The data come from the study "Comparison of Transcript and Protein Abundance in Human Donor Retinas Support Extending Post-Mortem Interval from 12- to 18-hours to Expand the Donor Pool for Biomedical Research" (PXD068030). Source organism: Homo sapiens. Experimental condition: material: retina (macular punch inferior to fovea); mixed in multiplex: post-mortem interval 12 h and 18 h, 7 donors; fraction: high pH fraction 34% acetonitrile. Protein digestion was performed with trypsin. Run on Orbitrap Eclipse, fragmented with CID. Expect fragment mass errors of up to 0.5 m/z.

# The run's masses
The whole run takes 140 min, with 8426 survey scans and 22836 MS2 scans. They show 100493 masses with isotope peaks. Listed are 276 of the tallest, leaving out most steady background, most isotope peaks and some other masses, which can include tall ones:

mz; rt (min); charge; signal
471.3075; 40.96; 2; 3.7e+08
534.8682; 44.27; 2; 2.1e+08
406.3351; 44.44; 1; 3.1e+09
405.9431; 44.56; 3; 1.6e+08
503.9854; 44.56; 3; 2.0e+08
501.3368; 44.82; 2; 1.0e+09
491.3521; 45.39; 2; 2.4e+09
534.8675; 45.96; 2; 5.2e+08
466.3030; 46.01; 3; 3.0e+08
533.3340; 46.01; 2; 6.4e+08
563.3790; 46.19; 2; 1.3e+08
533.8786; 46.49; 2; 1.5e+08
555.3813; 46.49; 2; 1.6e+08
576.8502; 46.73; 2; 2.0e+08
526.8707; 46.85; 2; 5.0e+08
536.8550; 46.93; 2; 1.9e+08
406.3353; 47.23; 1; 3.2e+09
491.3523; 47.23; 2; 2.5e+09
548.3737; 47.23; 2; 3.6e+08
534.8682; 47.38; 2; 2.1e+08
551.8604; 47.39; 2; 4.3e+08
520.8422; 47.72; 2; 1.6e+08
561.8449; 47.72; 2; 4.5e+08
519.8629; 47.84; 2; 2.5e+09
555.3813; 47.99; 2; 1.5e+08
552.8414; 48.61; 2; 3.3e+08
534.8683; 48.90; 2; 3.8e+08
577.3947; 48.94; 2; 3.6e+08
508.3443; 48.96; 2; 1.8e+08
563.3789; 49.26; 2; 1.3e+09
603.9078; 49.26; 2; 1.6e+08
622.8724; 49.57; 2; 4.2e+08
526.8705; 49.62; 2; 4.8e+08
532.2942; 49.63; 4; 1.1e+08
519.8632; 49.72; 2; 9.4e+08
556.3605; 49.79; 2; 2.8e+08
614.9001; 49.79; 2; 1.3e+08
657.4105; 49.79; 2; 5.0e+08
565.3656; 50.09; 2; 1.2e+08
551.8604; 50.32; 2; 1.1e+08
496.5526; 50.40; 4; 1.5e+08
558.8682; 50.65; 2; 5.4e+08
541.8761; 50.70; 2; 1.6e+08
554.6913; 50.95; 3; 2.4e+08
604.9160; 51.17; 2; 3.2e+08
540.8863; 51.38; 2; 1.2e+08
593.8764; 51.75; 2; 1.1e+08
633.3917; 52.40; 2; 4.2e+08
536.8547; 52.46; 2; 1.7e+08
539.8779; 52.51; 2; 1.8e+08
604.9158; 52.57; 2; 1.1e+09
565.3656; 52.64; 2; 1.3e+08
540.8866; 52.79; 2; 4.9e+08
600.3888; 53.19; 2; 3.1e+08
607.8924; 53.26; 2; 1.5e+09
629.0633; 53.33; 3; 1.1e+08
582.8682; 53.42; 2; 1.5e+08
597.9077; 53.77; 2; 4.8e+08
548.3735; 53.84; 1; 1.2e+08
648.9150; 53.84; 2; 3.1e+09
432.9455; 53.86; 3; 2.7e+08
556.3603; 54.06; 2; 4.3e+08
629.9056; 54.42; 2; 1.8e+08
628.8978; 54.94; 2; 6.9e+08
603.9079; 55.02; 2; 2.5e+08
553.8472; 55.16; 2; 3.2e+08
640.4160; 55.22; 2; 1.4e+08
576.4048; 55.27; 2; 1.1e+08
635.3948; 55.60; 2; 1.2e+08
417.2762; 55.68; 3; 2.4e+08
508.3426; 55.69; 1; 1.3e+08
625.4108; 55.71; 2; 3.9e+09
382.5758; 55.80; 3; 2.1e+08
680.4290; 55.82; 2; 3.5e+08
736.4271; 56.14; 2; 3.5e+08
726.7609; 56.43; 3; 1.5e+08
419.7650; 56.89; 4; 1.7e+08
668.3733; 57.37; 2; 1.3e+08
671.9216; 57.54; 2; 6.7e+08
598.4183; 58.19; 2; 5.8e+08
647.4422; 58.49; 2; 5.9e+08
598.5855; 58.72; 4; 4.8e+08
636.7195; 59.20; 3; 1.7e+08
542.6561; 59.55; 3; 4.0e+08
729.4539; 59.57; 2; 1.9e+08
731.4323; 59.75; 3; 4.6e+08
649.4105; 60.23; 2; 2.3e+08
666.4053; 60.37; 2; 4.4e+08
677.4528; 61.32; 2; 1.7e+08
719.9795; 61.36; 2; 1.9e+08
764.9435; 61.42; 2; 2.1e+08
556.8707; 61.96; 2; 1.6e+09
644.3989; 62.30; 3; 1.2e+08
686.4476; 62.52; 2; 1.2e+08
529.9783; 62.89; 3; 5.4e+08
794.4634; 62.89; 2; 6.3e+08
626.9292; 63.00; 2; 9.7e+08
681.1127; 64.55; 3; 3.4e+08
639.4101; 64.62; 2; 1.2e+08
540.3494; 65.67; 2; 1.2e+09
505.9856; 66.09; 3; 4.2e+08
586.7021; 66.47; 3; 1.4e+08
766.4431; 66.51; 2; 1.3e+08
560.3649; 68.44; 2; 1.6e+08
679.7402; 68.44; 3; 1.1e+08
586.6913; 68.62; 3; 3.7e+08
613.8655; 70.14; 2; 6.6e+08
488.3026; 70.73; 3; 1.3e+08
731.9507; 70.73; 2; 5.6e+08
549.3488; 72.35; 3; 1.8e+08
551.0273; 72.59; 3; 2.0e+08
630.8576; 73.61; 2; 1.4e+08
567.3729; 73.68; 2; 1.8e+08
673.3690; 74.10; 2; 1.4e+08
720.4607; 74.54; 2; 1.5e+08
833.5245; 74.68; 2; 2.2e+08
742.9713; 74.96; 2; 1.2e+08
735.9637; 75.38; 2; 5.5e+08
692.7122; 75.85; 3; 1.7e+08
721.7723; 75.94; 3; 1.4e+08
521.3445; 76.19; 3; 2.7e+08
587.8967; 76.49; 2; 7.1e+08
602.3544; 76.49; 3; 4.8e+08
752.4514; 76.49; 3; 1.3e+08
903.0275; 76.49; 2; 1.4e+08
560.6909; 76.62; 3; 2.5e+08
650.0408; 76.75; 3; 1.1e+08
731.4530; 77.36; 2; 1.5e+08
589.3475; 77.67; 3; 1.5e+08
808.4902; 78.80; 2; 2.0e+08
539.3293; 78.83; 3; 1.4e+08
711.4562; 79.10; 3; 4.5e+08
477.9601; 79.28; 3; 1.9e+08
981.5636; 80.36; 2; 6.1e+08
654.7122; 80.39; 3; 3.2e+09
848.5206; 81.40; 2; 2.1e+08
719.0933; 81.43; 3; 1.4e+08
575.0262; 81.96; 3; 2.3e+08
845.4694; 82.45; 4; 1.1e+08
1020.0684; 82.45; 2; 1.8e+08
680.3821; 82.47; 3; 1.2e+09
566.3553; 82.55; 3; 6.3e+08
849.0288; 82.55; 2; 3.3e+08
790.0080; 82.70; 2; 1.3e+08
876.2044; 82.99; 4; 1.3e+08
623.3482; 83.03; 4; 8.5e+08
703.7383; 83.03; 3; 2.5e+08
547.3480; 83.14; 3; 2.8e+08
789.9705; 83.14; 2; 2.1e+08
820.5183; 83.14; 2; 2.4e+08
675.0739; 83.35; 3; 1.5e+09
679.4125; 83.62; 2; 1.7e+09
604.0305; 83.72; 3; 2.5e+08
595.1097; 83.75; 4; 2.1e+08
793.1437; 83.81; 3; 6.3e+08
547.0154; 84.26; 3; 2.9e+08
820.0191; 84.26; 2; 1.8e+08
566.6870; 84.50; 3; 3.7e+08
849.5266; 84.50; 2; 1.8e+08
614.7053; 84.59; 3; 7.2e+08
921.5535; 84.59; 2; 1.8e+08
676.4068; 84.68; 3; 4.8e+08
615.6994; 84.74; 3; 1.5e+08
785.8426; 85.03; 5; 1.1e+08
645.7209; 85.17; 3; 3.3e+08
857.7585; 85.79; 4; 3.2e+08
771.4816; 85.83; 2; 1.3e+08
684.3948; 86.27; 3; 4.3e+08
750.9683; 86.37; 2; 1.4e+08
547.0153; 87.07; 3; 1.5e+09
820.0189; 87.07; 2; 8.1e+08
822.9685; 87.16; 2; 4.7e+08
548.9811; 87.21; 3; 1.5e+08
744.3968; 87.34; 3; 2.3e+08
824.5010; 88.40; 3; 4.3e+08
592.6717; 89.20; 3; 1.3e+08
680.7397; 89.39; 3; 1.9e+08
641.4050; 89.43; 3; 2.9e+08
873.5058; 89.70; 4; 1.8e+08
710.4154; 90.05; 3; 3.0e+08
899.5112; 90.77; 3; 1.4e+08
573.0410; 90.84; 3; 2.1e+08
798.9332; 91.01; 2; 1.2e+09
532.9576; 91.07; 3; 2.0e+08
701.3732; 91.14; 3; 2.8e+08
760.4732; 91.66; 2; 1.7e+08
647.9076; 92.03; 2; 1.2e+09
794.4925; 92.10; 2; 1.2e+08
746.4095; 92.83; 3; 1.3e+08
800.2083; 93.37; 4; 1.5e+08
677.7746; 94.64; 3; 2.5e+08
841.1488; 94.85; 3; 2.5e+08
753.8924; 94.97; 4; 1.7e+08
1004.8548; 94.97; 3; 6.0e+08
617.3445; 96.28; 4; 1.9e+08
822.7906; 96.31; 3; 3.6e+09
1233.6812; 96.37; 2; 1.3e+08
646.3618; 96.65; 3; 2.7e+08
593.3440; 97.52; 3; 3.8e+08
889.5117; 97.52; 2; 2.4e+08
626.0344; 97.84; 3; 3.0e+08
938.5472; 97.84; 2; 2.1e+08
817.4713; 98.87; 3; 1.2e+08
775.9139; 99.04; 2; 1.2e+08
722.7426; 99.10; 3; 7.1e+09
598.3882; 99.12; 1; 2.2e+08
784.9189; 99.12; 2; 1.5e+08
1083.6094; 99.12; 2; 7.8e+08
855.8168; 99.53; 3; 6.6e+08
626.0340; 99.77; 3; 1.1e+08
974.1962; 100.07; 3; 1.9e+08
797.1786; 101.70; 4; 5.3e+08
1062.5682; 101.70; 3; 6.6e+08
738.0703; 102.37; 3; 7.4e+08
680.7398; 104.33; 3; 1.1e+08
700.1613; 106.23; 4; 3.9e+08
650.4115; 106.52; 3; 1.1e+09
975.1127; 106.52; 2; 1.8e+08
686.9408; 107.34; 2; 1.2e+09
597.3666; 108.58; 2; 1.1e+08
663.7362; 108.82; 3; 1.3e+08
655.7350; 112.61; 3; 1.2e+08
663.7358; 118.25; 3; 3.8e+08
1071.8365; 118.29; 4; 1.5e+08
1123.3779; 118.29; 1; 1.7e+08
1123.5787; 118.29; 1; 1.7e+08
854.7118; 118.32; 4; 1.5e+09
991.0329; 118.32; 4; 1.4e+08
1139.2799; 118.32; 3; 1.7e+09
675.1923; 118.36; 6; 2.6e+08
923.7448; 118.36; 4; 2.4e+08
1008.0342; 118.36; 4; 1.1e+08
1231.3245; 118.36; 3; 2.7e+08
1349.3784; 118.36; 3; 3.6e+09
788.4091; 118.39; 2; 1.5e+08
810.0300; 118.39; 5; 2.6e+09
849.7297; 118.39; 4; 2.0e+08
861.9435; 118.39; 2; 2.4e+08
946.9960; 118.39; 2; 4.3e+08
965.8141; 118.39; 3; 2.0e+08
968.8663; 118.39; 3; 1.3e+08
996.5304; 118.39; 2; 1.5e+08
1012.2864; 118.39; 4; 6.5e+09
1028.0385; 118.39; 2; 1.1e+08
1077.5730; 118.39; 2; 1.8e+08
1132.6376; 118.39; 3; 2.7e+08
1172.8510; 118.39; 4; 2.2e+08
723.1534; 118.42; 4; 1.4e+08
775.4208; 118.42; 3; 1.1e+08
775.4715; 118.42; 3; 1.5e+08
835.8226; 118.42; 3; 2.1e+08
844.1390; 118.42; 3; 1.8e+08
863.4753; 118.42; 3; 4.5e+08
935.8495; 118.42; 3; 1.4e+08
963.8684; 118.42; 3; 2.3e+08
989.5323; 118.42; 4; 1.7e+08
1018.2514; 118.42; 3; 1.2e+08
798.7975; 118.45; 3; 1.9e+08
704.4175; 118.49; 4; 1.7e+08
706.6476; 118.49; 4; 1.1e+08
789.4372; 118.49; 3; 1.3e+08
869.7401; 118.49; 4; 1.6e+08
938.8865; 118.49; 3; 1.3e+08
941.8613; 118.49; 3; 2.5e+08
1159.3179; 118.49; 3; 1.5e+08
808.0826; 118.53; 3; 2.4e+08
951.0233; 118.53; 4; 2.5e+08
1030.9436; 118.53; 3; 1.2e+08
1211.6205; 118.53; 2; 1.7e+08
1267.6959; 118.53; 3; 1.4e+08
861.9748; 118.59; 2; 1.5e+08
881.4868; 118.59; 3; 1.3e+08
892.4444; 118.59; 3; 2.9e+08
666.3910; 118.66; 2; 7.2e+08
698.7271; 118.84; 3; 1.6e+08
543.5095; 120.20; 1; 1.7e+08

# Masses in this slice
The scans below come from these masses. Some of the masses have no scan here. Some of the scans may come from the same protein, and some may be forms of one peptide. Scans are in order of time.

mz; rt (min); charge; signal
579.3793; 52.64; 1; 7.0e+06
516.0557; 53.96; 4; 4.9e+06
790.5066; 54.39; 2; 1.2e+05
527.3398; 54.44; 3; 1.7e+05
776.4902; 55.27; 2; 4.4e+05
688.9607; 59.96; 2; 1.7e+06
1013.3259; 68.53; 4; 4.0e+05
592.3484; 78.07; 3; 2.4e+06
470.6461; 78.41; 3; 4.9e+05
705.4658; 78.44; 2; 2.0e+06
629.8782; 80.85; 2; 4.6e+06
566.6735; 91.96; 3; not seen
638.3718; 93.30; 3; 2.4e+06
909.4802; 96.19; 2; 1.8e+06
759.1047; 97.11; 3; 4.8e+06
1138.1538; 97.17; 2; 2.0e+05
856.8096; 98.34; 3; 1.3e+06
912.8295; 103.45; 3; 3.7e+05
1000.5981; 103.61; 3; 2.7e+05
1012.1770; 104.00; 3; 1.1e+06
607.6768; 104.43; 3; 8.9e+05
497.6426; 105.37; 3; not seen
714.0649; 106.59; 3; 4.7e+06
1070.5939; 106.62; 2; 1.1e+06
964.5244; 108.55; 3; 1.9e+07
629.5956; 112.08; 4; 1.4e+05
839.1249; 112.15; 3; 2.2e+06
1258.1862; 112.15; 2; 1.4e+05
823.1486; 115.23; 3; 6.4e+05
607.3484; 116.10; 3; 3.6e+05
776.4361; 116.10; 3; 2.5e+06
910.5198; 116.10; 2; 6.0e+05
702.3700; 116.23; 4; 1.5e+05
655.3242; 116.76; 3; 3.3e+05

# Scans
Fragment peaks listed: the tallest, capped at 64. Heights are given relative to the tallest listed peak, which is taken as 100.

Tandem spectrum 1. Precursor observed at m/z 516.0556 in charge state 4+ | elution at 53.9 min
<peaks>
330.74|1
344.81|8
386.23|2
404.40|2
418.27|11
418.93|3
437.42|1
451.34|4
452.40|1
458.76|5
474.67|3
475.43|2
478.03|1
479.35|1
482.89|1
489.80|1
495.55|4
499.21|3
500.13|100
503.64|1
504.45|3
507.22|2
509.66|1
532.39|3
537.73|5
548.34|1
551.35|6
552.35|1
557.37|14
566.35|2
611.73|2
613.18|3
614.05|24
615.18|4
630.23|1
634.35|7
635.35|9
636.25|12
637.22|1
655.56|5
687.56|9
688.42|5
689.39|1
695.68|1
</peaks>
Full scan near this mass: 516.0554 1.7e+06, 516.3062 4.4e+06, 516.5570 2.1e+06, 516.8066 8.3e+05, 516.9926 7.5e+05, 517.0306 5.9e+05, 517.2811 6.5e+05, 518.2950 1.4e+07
Peak labels: 344.81 (b3++), 418.27 (b4++), 451.34 (y1), 452.40 (y1 13C), 500.13 (y3++), 532.39 (b6++), 551.35 (b2), 552.35 (b2 13C), 557.37 (y4++), 566.35 (y2), 614.05 (y5++), 687.56 (y6++)
Peptide call: [TMTpro]-VFHM[Oxidation]LDK[TMTpro]DK[TMTpro]
P(correct): 99%

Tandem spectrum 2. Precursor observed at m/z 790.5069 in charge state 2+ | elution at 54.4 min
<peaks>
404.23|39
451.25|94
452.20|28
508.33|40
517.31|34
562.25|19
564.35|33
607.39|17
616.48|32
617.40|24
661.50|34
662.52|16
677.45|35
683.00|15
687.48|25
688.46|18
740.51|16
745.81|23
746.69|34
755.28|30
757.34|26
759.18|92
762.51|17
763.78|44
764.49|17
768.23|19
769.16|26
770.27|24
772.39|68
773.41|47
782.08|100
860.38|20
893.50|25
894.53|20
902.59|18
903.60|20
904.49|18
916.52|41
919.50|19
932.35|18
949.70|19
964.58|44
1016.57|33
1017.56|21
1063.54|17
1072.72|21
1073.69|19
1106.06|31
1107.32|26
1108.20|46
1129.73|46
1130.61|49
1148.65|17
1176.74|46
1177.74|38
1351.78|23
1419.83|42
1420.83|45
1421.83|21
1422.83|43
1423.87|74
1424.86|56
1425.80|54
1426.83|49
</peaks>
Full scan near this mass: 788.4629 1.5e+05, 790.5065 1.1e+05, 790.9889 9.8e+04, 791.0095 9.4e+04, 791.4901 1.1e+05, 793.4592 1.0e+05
Peak labels: 404.23 (b1), 451.25 (y1), 452.20 (y1 13C), 508.33 (y2), 517.31 (b2), 607.39 (y3), 616.48 (b3), 687.48 (b4), 893.50 (y6), 964.58 (y7), 1063.54 (y8), 1072.72 (b8), 1129.73 (b9), 1176.74 (y9), 1177.74 (y9 13C)
Peptide call: [TMTpro]-VLVATGQVGK[TMTpro]
P(correct): 99%

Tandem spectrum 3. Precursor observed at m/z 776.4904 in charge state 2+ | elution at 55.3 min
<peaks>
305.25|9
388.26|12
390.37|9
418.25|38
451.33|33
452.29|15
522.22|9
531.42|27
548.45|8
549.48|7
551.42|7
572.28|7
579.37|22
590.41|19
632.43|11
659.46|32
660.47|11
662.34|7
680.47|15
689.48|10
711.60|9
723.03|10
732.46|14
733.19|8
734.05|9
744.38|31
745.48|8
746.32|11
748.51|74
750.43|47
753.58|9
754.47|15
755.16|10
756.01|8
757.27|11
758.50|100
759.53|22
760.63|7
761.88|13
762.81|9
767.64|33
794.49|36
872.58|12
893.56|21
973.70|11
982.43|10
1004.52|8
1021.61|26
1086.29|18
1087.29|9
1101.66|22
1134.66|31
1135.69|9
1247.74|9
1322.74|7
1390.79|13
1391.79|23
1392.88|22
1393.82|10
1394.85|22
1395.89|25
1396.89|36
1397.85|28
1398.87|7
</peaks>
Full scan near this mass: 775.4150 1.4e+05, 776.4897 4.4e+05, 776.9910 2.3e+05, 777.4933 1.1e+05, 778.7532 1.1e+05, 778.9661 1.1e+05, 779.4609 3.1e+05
Peak labels: 390.37 (a1), 418.25 (b1), 451.33 (y1), 531.42 (b2), 579.37 (y3), 659.46 (b3), 660.47 (b3 13C), 662.34 (y4-H2O), 680.47 (y4), 758.50 (b4), 759.53 (b4 13C), 767.64 (parent-H2O++), 794.49 (y5), 872.58 (b5), 893.56 (y6), 973.70 (b6), 1004.52 (y7-NH3), 1021.61 (y7), 1101.66 (b8), 1134.66 (y8), 1135.69 (y8 13C)
Peptide call: [TMTpro]-LLQVNTGAK[TMTpro]
P(correct): 99%

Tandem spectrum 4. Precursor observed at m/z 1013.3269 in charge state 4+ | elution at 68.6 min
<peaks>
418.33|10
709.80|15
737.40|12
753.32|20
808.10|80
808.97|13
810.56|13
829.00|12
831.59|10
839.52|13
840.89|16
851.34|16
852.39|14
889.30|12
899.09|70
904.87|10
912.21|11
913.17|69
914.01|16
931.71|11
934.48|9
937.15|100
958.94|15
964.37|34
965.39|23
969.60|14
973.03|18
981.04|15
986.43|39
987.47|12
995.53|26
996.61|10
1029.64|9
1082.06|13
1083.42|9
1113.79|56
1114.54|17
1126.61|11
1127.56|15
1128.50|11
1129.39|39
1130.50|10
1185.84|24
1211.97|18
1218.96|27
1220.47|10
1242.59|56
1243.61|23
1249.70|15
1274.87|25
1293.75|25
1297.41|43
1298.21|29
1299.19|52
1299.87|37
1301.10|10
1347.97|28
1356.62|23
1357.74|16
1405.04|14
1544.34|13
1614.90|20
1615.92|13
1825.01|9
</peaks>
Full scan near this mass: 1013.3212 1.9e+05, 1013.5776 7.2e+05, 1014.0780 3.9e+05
Peak labels: 418.33 (b1), 709.80 (y9++), 753.32 (y14+++), 808.10 (y11++), 851.34 (b6), 889.30 (y7), 899.09 (y18+++), 913.17 (y13++), 937.15 (y19+++), 964.37 (b7), 965.39 (b7 13C), 986.43 (y8), 987.47 (y8 13C), 1029.64 (y21+++), 1113.79 (b15++), 1126.61 (b23+++), 1127.56 (b8), 1128.50 (b8 13C), 1129.39 (y14++), 1185.84 (y15++), 1218.96 (b17++), 1242.59 (b9), 1243.61 (b9 13C), 1299.19 (y17++), 1347.97 (y18++), 1356.62 (b10), 1357.74 (b10 13C), 1405.04 (y19++), 1544.34 (y21++), 1614.90 (y11), 1615.92 (y11 13C), 1825.01 (y13)
Peptide call: [TMTpro]-ITSSSAIYDNPNLIK[TMTpro]PIPVK[TMTpro]PSENQQQR
P(correct): 99%

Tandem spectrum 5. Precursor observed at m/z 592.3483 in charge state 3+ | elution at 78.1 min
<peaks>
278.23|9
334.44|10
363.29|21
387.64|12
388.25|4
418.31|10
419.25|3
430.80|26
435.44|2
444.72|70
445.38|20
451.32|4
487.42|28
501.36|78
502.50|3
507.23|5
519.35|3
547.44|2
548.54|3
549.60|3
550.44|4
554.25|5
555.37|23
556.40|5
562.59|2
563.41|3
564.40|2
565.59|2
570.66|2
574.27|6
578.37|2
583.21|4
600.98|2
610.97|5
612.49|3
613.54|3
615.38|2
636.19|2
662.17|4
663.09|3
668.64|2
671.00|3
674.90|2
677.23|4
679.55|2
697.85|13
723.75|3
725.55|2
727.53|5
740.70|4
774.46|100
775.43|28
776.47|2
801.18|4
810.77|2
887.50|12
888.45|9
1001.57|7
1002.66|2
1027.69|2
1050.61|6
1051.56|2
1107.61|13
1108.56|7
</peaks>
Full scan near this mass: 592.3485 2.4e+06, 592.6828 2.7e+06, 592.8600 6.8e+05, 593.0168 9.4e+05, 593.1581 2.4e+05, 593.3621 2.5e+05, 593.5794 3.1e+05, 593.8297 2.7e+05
Peak labels: 278.23 (b2++), 363.29 (b4++), 387.64 (y6++), 418.31 (b1), 419.25 (b1 13C), 444.72 (y7++ or b5++), 501.36 (b6++), 555.37 (b2), 556.40 (b2 13C), 563.41 (y4), 610.97 (y10++), 679.55 (y11++), 725.55 (b4), 727.53 (b10++), 774.46 (y6), 775.43 (y6 13C), 887.50 (y7), 1001.57 (b6), 1002.66 (b6 13C), 1050.61 (y8), 1051.56 (y8 13C), 1107.61 (y9), 1108.56 (y9 13C)
Peptide call: [TMTpro]-LHLGYLPNQLFR
P(correct): 99%

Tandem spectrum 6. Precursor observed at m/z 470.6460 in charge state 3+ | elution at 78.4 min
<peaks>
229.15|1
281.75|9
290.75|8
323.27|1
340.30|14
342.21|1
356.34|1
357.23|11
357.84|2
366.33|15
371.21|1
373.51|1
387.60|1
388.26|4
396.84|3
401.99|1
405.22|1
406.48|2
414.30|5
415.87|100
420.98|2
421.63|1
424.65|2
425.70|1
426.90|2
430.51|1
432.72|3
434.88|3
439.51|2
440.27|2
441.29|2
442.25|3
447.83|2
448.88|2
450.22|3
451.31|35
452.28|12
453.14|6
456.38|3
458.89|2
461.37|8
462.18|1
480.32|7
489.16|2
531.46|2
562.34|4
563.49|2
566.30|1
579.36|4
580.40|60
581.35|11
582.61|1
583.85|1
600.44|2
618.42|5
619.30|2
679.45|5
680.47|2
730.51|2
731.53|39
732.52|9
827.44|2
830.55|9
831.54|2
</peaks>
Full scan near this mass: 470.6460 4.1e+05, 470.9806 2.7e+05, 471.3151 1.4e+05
Peak labels: 290.75 (y2++), 340.30 (y3++), 357.23 (b4-H2O++), 366.33 (b4++), 396.84 (y4++), 415.87 (b5++), 440.27 (y5++), 451.31 (y1), 452.28 (y1 13C), 480.32 (b6++), 531.46 (b2), 562.34 (y2-H2O), 563.49 (y2-H2O 13C), 580.40 (y2), 581.35 (y2 13C), 600.44 (b3-H2O), 618.42 (b3), 619.30 (b3 13C), 679.45 (y3), 680.47 (y3 13C), 731.53 (b4), 732.52 (b4 13C), 830.55 (b5), 831.54 (b5 13C)
Peptide call: [TMTpro]-LLSLVEK[TMTpro]
P(correct): 99%

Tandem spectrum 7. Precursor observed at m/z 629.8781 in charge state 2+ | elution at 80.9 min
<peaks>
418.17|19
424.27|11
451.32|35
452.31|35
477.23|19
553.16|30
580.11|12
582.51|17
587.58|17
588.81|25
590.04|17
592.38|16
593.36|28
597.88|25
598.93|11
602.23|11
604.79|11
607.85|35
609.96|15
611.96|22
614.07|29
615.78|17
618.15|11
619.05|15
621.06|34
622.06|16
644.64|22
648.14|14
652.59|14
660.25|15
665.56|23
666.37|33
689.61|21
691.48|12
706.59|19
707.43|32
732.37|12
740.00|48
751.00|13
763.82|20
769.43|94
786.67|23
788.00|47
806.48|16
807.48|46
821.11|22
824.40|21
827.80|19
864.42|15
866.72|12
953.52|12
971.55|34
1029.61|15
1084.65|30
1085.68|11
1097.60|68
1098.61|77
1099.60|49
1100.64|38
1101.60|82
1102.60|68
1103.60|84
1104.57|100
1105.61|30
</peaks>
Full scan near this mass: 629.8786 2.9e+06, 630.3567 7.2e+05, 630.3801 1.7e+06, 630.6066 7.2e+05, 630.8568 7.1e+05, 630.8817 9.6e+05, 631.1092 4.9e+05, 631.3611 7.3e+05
Peak labels: 424.27 (a1), 452.31 (b1), 593.36 (y5), 621.06 (parent-H2O++), 666.37 (b3), 806.48 (b5-H2O), 807.48 (y7), 824.40 (b5), 953.52 (b6-H2O), 971.55 (b6), 1084.65 (b7), 1085.68 (b7 13C)
Peptide call: [TMTpro]-FTLGTFLR
P(correct): 99%

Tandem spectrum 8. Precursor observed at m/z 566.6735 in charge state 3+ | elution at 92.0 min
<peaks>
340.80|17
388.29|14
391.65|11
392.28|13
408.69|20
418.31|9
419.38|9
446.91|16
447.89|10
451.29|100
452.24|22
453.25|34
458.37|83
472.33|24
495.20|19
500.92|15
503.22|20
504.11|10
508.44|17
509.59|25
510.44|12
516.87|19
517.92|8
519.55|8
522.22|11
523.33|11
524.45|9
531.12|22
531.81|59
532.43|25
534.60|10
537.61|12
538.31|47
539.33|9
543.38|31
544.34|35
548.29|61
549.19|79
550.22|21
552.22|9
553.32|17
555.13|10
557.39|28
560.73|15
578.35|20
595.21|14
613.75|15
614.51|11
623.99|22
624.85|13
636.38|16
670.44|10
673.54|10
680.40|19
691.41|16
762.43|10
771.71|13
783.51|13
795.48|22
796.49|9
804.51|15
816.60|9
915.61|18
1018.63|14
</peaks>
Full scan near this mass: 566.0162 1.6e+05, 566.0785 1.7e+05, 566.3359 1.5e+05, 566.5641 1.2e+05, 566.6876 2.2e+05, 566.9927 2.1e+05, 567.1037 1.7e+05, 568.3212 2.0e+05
Peak labels: 340.80 (y6++), 418.31 (b1), 472.33 (y4), 543.38 (y5), 548.29 (y10++), 578.35 (b7++), 670.44 (b9++), 680.40 (y6), 691.41 (b3), 762.43 (b11++), 795.48 (y7), 796.49 (y7 13C), 804.51 (b4), 1018.63 (b6)
Peptide call: [TMTpro]-IWSLVDHALIAR
P(correct): 99%

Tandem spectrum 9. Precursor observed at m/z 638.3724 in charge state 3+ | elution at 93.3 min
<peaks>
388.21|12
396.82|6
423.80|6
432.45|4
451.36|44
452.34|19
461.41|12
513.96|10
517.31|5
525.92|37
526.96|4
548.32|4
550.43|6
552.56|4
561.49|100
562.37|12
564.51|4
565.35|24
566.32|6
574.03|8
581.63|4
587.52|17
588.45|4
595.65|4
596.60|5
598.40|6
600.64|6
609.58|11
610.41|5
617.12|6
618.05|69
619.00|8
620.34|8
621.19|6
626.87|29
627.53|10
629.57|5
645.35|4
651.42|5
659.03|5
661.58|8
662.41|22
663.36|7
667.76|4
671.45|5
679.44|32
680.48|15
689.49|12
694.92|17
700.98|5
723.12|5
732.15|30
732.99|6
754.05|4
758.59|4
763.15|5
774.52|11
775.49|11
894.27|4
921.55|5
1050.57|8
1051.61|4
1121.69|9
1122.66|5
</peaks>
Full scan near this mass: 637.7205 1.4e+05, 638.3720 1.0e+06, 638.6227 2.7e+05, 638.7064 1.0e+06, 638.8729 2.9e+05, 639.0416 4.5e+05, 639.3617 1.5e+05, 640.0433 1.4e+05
Peak labels: 396.82 (y4++), 432.45 (y5++), 451.36 (y1), 461.41 (b5++), 525.92 (b6++), 561.49 (b7++), 565.35 (y2), 566.32 (y2 13C), 618.05 (b8++), 626.87 (y8++), 662.41 (y3-NH3), 663.36 (y3-NH3 13C), 679.44 (y3), 680.48 (y3 13C), 732.15 (b10++), 774.52 (b4), 921.55 (b5), 1050.57 (b6), 1051.61 (b6 13C), 1121.69 (b7)
Peptide call: [TMTpro]-LENLFEALNNK[TMTpro]
P(correct): 99%

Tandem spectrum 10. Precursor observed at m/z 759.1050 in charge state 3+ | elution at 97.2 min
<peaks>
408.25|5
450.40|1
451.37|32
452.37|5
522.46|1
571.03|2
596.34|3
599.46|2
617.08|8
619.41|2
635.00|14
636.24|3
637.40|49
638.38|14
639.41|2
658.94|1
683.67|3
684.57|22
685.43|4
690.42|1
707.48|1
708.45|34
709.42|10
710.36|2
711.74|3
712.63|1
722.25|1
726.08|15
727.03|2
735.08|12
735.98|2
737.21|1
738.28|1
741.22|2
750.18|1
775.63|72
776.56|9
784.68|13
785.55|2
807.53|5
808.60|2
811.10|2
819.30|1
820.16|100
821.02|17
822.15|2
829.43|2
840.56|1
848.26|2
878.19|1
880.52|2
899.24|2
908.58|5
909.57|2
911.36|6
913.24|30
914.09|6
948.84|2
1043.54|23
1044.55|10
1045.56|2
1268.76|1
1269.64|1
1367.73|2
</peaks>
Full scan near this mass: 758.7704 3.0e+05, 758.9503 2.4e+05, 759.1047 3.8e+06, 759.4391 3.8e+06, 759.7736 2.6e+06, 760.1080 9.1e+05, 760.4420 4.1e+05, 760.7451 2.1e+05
Peak labels: 451.37 (y1), 452.37 (y1 13C), 599.46 (b8++), 617.08 (y9++), 635.00 (b9++), 637.40 (y2), 638.38 (y2 13C), 684.57 (b10++), 708.45 (y3), 709.42 (y3 13C), 726.08 (b11-H2O++), 735.08 (b11++), 775.63 (b12-H2O++), 784.68 (b12++), 807.53 (y4), 808.60 (y4 13C), 820.16 (b13++), 908.58 (y5), 909.57 (y5 13C), 913.24 (b14++), 1043.54 (b6), 1044.55 (b6 13C), 1367.73 (b10)
Peptide call: [TMTpro]-LISDFYPGAVTVAWK[TMTpro]
P(correct): 99%

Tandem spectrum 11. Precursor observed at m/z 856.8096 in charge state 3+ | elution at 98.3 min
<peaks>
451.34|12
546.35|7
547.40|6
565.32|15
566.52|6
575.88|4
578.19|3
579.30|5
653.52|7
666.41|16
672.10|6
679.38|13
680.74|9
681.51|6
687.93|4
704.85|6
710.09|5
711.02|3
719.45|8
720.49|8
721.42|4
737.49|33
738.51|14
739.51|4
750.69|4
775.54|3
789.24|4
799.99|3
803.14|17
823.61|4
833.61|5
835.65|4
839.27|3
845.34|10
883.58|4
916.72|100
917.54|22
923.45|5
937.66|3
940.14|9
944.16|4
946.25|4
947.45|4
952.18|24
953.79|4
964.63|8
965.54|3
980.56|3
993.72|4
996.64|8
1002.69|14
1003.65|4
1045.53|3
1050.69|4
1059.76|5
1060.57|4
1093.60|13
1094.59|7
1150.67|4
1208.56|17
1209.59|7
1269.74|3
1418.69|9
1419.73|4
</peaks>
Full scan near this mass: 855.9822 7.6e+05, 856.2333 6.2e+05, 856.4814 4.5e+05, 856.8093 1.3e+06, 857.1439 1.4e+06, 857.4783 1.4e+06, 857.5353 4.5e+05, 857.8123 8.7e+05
Peak labels: 451.34 (y1), 565.32 (y2), 575.88 (y7++), 653.52 (b10++), 666.41 (y3), 679.38 (b4), 680.74 (y9++), 719.45 (y4-H2O), 737.49 (y4), 803.14 (b12++), 823.61 (y12++), 916.72 (b14++), 923.45 (b6), 952.18 (b15++), 964.63 (y6), 965.54 (y6 13C), 980.56 (b7), 1002.69 (b16++), 1093.60 (b8), 1094.59 (b8 13C), 1150.67 (y7), 1208.56 (b9), 1209.59 (b9 13C), 1418.69 (b11), 1419.73 (b11 13C)
Peptide call: [TMTpro]-GGPYPFGIDPIWNIATNK[TMTpro]
P(correct): 99%

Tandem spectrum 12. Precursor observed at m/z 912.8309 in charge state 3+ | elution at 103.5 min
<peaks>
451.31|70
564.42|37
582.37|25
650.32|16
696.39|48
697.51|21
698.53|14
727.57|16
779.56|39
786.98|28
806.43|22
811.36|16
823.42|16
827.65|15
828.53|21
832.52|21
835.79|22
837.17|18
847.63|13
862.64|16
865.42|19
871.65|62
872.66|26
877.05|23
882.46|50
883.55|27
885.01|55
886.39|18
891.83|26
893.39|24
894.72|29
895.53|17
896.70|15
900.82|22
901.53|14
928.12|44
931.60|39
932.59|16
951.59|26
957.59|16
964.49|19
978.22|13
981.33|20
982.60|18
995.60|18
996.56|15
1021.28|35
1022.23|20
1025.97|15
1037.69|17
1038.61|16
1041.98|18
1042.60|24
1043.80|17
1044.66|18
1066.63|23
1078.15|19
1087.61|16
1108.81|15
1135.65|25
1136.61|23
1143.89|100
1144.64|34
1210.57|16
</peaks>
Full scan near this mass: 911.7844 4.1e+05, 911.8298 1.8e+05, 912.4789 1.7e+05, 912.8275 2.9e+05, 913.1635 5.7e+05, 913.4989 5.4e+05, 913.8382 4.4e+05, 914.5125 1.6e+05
Peak labels: 451.31 (y1), 564.42 (y2-H2O), 582.37 (y2), 696.39 (y3), 697.51 (y3 13C), 779.56 (b12++), 832.52 (b5), 862.64 (b14-H2O++), 865.42 (y4-NH3), 871.65 (b14++), 882.46 (y4), 883.55 (y4 13C), 928.12 (b15++), 931.60 (b6), 932.59 (b6 13C), 995.60 (y5), 1021.28 (b16++), 1066.63 (y6), 1078.15 (b17++), 1135.65 (b8), 1143.89 (b18++)
Peptide call: [TMTpro]-TNQLAVGFSDGYLALWNMK[TMTpro]
P(correct): 99%

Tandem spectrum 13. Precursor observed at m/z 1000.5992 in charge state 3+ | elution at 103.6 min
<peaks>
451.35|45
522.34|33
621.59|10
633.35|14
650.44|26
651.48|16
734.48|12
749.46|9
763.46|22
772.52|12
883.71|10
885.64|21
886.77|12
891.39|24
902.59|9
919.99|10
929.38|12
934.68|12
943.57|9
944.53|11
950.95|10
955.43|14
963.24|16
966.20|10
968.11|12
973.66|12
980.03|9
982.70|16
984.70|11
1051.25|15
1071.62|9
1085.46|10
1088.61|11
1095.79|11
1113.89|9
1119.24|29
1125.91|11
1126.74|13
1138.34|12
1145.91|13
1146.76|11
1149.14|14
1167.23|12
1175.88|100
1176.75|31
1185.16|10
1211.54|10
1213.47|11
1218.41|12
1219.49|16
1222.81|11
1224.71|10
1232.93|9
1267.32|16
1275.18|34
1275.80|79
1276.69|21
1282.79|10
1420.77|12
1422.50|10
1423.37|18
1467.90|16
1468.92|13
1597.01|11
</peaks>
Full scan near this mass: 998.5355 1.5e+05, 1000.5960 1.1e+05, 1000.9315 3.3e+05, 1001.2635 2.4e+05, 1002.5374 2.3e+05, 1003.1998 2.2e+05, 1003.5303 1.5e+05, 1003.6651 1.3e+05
Peak labels: 451.35 (y1), 522.34 (y2), 633.35 (y3-NH3), 650.44 (y3), 734.48 (b10++), 763.46 (y4), 772.52 (b4), 885.64 (b5), 886.77 (b5 13C), 1119.24 (b16++), 1126.74 (b7), 1175.88 (b17++), 1224.71 (b8-NH3), 1275.18 (b19++), 1275.80 (y8), 1276.69 (y8 13C), 1467.90 (b10), 1468.92 (b10 13C), 1597.01 (b11)
Peptide call: [TMTpro]-QILLLQLDLIEQQQQQLQAK[TMTpro]
P(correct): 99%

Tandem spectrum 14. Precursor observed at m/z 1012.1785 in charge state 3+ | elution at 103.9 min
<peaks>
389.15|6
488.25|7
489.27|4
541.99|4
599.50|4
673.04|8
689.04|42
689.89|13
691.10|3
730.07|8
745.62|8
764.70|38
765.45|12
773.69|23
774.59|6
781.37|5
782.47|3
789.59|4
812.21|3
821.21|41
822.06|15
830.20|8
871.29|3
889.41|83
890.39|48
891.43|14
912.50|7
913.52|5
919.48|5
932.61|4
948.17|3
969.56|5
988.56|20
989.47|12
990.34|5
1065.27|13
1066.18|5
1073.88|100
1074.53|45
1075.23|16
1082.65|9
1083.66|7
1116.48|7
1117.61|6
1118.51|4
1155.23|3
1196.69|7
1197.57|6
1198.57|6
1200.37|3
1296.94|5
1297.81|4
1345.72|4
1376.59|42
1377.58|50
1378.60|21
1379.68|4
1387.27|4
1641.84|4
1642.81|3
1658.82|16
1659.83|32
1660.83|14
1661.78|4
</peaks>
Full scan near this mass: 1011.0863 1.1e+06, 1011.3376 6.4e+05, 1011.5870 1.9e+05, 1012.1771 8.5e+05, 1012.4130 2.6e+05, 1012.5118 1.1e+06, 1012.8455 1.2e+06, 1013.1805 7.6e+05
Peak labels: 673.04 (b9++), 689.04 (y13++), 730.07 (b10++), 745.62 (y14++), 773.69 (b11++), 781.37 (b4), 782.47 (b4 13C), 821.21 (b12-H2O++), 830.20 (b12++), 889.41 (y9), 890.39 (y9 13C), 912.50 (b5), 919.48 (y17++), 969.56 (b6), 988.56 (y10), 989.47 (y10 13C), 1073.88 (b16++), 1082.65 (b7), 1083.66 (b7 13C), 1116.48 (y11), 1376.59 (y13), 1641.84 (b12-NH3), 1642.81 (b12-NH3 13C), 1658.82 (b12)
Peptide call: [TMTpro]-LLSYMGLDFNSLPYQVPTSDEGGAR
P(correct): 99%

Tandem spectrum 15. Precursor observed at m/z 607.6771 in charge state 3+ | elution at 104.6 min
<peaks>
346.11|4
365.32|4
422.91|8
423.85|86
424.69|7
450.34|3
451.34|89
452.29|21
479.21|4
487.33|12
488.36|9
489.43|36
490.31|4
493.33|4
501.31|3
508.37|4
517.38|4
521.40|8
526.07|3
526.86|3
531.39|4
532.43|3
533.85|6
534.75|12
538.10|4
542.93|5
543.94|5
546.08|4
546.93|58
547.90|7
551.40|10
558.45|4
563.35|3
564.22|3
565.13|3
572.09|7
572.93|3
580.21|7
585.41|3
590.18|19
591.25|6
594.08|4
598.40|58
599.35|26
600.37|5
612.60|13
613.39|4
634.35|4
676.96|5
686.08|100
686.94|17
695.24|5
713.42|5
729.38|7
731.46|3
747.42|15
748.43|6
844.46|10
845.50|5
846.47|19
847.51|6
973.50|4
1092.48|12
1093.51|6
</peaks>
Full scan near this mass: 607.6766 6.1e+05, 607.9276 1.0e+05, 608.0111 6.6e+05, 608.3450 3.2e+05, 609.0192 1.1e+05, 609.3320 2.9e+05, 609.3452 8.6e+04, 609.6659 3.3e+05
Peak labels: 422.91 (y4++), 423.85 (b5++), 451.34 (y1), 452.29 (y1 13C), 487.33 (b2-H2O), 489.43 (b6++), 546.93 (b7++), 598.40 (y2), 599.35 (y2 13C), 612.60 (b8++), 634.35 (b3), 686.08 (b9++), 747.42 (b4), 748.43 (b4 13C), 844.46 (y4), 845.50 (y4 13C), 846.47 (b5), 847.51 (b5 13C), 1092.48 (b7), 1093.51 (b7 13C)
Peptide call: [TMTpro]-SLELVMDMFK[TMTpro]
P(correct): 99%

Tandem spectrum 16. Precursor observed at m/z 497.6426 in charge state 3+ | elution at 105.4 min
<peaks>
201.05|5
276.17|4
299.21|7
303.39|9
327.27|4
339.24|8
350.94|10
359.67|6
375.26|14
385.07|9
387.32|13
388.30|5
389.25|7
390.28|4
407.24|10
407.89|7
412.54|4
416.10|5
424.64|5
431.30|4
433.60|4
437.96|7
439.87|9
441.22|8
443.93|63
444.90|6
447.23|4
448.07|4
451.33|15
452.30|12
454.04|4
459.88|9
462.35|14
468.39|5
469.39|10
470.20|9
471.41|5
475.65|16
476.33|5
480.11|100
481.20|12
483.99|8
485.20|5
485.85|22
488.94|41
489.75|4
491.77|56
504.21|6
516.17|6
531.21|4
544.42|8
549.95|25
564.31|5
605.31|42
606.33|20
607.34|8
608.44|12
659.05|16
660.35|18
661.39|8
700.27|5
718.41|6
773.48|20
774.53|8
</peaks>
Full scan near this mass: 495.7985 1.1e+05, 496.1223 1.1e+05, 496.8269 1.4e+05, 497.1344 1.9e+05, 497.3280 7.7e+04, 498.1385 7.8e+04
Peak labels: 276.17 (y2), 303.39 (y5++), 359.67 (y6++), 375.26 (y3), 443.93 (b5++), 491.77 (parent-H2O+++), 504.21 (y4), 549.95 (b7-H2O++), 605.31 (y5), 606.33 (y5 13C), 608.44 (b8++), 659.05 (b9++), 660.35 (b3), 661.39 (b3 13C), 718.41 (y6), 773.48 (b4), 774.53 (b4 13C)
Peptide call: [TMTpro]-ILELLTEVTR
P(correct): 99%

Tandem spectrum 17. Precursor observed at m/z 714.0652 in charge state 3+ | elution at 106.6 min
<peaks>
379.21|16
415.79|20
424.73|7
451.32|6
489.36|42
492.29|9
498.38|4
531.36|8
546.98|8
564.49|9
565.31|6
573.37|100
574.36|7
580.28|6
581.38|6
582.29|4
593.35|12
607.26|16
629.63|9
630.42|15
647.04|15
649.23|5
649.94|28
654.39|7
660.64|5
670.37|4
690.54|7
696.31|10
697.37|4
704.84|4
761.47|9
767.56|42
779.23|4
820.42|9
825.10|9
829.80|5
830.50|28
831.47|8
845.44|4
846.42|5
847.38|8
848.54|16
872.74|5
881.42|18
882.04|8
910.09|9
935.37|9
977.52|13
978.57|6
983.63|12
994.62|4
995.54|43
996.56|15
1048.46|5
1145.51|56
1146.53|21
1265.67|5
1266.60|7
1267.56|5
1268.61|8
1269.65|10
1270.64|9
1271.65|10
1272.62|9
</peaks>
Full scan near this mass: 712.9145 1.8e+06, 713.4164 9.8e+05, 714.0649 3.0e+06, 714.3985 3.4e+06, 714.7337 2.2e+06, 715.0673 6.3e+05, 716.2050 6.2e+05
Peak labels: 379.21 (y3), 492.29 (y4), 531.36 (b2), 564.49 (y10-H2O++), 573.37 (y10++), 607.26 (y5), 630.42 (b3), 647.04 (y11++), 690.54 (y12++), 761.47 (b4), 767.56 (b11++), 820.42 (y7), 825.10 (b12++), 830.50 (b5-H2O), 831.47 (b5-H2O 13C), 848.54 (b5), 881.42 (b13++), 910.09 (b14++), 935.37 (y8), 977.52 (b6-H2O), 978.57 (b6-H2O 13C), 983.63 (b15++), 995.54 (b6), 996.56 (b6 13C), 1048.46 (y9), 1145.51 (y10), 1146.53 (y10 13C)
Peptide call: [TMTpro]-IIVMSFPLDNVDIGFR
P(correct): 99%

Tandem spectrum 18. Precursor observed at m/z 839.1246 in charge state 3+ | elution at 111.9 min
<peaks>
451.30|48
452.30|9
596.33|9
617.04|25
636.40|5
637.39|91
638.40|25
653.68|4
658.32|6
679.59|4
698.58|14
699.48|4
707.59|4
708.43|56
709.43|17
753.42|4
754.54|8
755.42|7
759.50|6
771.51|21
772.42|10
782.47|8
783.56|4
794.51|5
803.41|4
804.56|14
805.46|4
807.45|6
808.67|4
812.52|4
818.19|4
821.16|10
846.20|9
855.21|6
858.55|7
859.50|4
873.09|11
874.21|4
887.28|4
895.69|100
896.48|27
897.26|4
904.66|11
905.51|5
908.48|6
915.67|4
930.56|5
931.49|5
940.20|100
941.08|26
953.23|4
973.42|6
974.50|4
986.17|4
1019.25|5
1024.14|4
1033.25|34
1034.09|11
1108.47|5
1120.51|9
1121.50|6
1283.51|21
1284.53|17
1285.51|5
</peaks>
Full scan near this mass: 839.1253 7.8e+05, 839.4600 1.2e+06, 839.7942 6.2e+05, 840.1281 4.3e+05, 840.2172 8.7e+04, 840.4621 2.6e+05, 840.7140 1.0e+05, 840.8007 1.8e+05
Relative to scan 10, this peptide measures about 240.06 Da heavier. Recurring here: that scan's y1, y2, y3, y4, y5 and y9++. Shifted by that mass, divided by the ion's charge: scan 10's b6 to 1283.51 (b11 here), b10++ to 804.56 (b15++ here), b12++ to 904.66 (b17++ here), b13++ to 940.20 (b18++ here), b14++ to 1033.25 (b19++ here).
Peak labels: 451.30 (y1), 452.30 (y1 13C), 617.04 (y9++), 637.39 (y2), 638.40 (y2 13C), 658.32 (b6), 698.58 (y10++), 708.43 (y3), 709.43 (y3 13C), 753.42 (b7-H2O), 771.51 (b7), 772.42 (b7 13C), 804.56 (b15++), 807.45 (y4), 846.20 (b16-H2O++), 858.55 (b8), 859.50 (b8 13C), 873.09 (y13++), 895.69 (b17-H2O++), 904.66 (b17++), 908.48 (y5), 940.20 (b18++), 973.42 (b9), 974.50 (b9 13C), 986.17 (y15++), 1033.25 (b19++), 1120.51 (b10), 1121.50 (b10 13C), 1283.51 (b11), 1284.53 (b11 13C)
Peptide call: ATLVC[Carbamidomethyl]LISDFYPGAVTVAWK[TMTpro]
P(correct): 99%

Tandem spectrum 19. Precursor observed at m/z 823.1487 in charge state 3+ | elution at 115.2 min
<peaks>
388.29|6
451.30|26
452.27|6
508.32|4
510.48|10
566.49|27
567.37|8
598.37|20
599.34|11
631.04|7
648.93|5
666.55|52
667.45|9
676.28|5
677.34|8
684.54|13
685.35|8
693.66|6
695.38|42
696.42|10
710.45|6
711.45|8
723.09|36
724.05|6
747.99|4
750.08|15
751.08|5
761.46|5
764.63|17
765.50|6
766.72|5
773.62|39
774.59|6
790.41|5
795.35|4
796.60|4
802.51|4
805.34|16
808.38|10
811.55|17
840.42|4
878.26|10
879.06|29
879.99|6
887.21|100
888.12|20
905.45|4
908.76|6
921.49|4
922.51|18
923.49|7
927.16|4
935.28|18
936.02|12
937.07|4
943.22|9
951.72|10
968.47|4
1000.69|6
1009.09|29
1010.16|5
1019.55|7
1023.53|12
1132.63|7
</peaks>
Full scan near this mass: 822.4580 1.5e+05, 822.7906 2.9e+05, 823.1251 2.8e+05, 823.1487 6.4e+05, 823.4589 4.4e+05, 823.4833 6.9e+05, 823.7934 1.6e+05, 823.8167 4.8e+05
Peak labels: 451.30 (y1), 452.27 (y1 13C), 510.48 (b6++), 631.04 (b8++), 666.55 (b9++), 677.34 (y3-H2O), 695.38 (y3), 696.42 (y3 13C), 710.45 (b3), 723.09 (b10++), 764.63 (b11-H2O++), 773.62 (b11++), 808.38 (y4), 878.26 (b13-H2O++), 887.21 (b13++), 905.45 (y5-NH3), 922.51 (y5), 923.49 (y5 13C), 936.02 (y14++), 951.72 (b14++), 1009.09 (b15++), 1019.55 (b6), 1023.53 (y6), 1132.63 (b7)
Peptide call: [TMTpro]-YELPLVIQALTNIEDK[TMTpro]
P(correct): 99%

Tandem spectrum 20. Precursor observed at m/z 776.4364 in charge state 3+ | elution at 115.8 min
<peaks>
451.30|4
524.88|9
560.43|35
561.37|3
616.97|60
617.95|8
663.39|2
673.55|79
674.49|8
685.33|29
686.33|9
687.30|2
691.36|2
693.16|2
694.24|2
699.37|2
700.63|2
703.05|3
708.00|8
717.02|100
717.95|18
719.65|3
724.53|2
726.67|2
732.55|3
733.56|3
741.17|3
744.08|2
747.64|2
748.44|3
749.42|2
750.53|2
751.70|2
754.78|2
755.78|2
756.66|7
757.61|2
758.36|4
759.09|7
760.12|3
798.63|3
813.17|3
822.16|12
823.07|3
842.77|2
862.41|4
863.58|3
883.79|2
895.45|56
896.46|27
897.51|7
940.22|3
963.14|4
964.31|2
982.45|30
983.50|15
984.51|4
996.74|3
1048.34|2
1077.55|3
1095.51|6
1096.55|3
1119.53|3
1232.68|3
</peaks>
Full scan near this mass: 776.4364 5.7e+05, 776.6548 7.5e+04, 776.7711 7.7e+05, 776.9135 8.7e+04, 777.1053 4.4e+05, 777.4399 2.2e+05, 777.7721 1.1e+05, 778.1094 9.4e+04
Peak labels: 524.88 (b6++), 560.43 (b7++), 616.97 (b8++), 673.55 (b9++), 685.33 (y7), 686.33 (y7 13C), 708.00 (b10-H2O++), 717.02 (b10++), 822.16 (b12++), 862.41 (b5), 895.45 (y9), 896.46 (y9 13C), 982.45 (y10), 983.50 (y10 13C), 1095.51 (y11), 1096.55 (y11 13C), 1119.53 (b7), 1232.68 (b8)
Peptide call: [TMTpro]-SVEELWALLSPLPGGALDR
P(correct): 99%

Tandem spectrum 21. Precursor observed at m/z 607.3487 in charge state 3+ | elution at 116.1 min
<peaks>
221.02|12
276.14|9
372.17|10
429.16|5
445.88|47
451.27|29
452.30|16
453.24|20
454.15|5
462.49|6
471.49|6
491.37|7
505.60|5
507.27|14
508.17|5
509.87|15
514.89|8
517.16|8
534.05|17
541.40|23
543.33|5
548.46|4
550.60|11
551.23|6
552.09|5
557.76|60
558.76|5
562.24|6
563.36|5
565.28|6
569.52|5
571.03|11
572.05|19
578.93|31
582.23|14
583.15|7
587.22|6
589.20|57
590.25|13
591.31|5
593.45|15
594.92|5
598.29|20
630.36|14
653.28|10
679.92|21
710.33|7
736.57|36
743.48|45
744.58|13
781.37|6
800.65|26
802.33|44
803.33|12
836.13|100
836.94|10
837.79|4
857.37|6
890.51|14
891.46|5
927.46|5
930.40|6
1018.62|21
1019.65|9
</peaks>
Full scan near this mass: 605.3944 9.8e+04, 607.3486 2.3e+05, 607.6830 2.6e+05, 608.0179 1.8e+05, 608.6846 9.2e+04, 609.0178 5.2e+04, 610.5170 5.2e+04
Peak labels: 221.02 (y2), 445.88 (b5++), 509.87 (b6++), 630.36 (b3), 679.92 (b9++), 736.57 (b10++), 743.48 (b4), 744.58 (b4 13C), 800.65 (b11++), 802.33 (y7), 803.33 (y7 13C), 836.13 (b12++), 890.51 (b5), 891.46 (b5 13C), 930.40 (y8), 1018.62 (b6), 1019.65 (b6 13C)
Peptide call: [TMTpro]-VLLLFQPNELQAM
P(correct): 90%

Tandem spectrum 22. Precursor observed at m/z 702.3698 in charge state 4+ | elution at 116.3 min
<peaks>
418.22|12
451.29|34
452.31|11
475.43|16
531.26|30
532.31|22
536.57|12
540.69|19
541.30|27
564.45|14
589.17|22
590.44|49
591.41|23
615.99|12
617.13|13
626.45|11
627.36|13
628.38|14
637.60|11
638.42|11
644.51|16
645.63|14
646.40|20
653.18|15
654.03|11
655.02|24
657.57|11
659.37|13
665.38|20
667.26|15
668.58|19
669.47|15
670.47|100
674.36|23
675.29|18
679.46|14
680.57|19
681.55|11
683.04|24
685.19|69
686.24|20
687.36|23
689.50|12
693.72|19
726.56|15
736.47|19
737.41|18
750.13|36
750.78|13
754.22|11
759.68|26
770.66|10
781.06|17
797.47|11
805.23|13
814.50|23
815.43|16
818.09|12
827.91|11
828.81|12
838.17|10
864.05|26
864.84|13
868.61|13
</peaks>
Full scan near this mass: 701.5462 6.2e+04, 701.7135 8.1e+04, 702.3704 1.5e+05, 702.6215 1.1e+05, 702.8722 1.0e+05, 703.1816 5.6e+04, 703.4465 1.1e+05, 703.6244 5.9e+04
Peak labels: 418.22 (y3), 531.26 (y4), 590.44 (b8++), 668.58 (y11++), 687.36 (y6), 736.47 (b10++), 750.13 (y12++), 814.50 (y13++), 818.09 (b11++), 864.05 (y14++), 868.61 (b12++)
Peptide call: [TMTpro]-FATLTELVEYYTQQQGVLQDR
P(correct): 99%

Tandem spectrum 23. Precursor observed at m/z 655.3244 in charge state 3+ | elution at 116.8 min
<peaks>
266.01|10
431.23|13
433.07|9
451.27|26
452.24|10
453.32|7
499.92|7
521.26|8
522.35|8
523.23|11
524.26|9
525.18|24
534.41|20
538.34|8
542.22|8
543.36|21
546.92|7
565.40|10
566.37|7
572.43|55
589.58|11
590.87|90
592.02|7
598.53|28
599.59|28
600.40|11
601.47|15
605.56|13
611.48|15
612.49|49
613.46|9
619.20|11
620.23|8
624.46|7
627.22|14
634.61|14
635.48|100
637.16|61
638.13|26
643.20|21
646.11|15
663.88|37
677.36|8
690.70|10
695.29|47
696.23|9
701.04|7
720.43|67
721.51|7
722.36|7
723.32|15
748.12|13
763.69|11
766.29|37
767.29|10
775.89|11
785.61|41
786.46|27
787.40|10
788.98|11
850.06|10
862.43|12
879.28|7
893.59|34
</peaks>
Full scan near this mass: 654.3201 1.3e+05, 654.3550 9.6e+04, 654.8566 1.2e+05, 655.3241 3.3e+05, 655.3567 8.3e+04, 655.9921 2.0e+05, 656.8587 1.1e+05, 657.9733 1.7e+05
Peak labels: 266.01 (y2), 525.18 (y4), 534.41 (b7-H2O++), 543.36 (b7++), 590.87 (b8-H2O++), 635.48 (b9++), 663.88 (b10++), 695.29 (y6), 696.23 (y6 13C), 720.43 (b11++), 723.32 (b4), 766.29 (y7), 767.29 (y7 13C), 850.06 (b13++), 879.28 (y8), 893.59 (b14++)
Peptide call: [TMTpro]-DVGFFQSLAGLMQSC[Carbamidomethyl]
P(correct): 90%

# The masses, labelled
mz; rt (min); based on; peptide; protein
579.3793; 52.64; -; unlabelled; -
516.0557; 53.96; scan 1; [TMTpro]-VFHM[Oxidation]LDK[TMTpro]DK[TMTpro]; PVALB
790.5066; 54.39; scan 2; [TMTpro]-VLVATGQVGK[TMTpro]; EML5
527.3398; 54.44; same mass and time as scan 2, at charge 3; [TMTpro]-VLVATGQVGK[TMTpro]; EML5
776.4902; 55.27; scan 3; [TMTpro]-LLQVNTGAK[TMTpro]; EML5
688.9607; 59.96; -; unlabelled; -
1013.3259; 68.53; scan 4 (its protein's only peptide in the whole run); [TMTpro]-ITSSSAIYDNPNLIK[TMTpro]PIPVK[TMTpro]PSENQQQR; DCP1B (rests on one peptide)
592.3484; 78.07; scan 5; [TMTpro]-LHLGYLPNQLFR; DDX1
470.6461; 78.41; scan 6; [TMTpro]-LLSLVEK[TMTpro]; RYR2
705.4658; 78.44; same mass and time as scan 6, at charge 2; [TMTpro]-LLSLVEK[TMTpro]; RYR2
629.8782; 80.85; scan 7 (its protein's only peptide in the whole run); [TMTpro]-FTLGTFLR; SPHK1 (rests on one peptide)
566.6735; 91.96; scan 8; [TMTpro]-IWSLVDHALIAR; EML5
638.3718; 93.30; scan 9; [TMTpro]-LENLFEALNNK[TMTpro]; CASP14, a contaminant
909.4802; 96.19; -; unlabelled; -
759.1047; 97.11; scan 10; [TMTpro]-LISDFYPGAVTVAWK[TMTpro]; Immunoglobulin lambda-1 light chain (P0DOX8) (or a close relative)
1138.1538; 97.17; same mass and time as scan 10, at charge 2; [TMTpro]-LISDFYPGAVTVAWK[TMTpro]; Immunoglobulin lambda-1 light chain (P0DOX8) (or a close relative)
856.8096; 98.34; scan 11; [TMTpro]-GGPYPFGIDPIWNIATNK[TMTpro]; ATP6V0A1
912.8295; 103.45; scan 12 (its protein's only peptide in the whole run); [TMTpro]-TNQLAVGFSDGYLALWNMK[TMTpro]; AHCTF1 (rests on one peptide)
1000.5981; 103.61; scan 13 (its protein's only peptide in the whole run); [TMTpro]-QILLLQLDLIEQQQQQLQAK[TMTpro]; MSL1 (rests on one peptide)
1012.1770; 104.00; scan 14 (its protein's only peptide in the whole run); [TMTpro]-LLSYMGLDFNSLPYQVPTSDEGGAR; CALCOCO2 (rests on one peptide)
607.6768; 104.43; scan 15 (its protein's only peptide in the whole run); [TMTpro]-SLELVMDMFK[TMTpro]; ADPRM (rests on one peptide)
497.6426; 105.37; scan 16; [TMTpro]-ILELLTEVTR; CASP14, a contaminant
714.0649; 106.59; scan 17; [TMTpro]-IIVMSFPLDNVDIGFR; DNAJC6
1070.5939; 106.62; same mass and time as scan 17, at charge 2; [TMTpro]-IIVMSFPLDNVDIGFR; DNAJC6
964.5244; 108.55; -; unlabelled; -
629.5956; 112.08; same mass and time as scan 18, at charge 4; ATLVC[Carbamidomethyl]LISDFYPGAVTVAWK[TMTpro]; Immunoglobulin lambda-1 light chain (P0DOX8) (or a close relative)
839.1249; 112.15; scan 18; ATLVC[Carbamidomethyl]LISDFYPGAVTVAWK[TMTpro]; Immunoglobulin lambda-1 light chain (P0DOX8) (or a close relative)
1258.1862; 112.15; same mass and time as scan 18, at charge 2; ATLVC[Carbamidomethyl]LISDFYPGAVTVAWK[TMTpro]; Immunoglobulin lambda-1 light chain (P0DOX8) (or a close relative)
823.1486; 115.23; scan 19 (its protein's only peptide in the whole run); [TMTpro]-YELPLVIQALTNIEDK[TMTpro]; SLC38A2 (rests on one peptide)
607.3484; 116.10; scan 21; [TMTpro]-VLLLFQPNELQAM; HERC4
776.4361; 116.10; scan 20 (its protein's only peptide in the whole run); [TMTpro]-SVEELWALLSPLPGGALDR; ABCA7 (rests on one peptide)
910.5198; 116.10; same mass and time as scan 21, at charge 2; [TMTpro]-VLLLFQPNELQAM; HERC4
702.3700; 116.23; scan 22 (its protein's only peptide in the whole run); [TMTpro]-FATLTELVEYYTQQQGVLQDR; PTPN6 (rests on one peptide)
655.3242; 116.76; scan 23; [TMTpro]-DVGFFQSLAGLMQSC[Carbamidomethyl]; RYR2

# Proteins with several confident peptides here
- Scans 2, 3 and 8: 3 peptides of Echinoderm microtubule-associated protein-like 5 (EML5, Q05BV3). These scans cover residues 74-83, 351-362 and 1139-1147 of its 1969 residues.
- Scans 6 and 23: 2 peptides of Ryanodine receptor 2 (RYR2, Q92736). These scans cover residues 2029-2035 and 3786-3800 of its 4967 residues.
- Scans 9 and 16: 2 peptides of Caspase-14 (CASP14, P31944), a common contaminant. These scans cover residues 105-115 and 202-211 of its 242 residues.
- Scans 10 and 18: 2 peptides of Immunoglobulin lambda-1 light chain (P0DOX8). These scans cover residues 134-153 of its 216 residues. Each could also come from a close relative.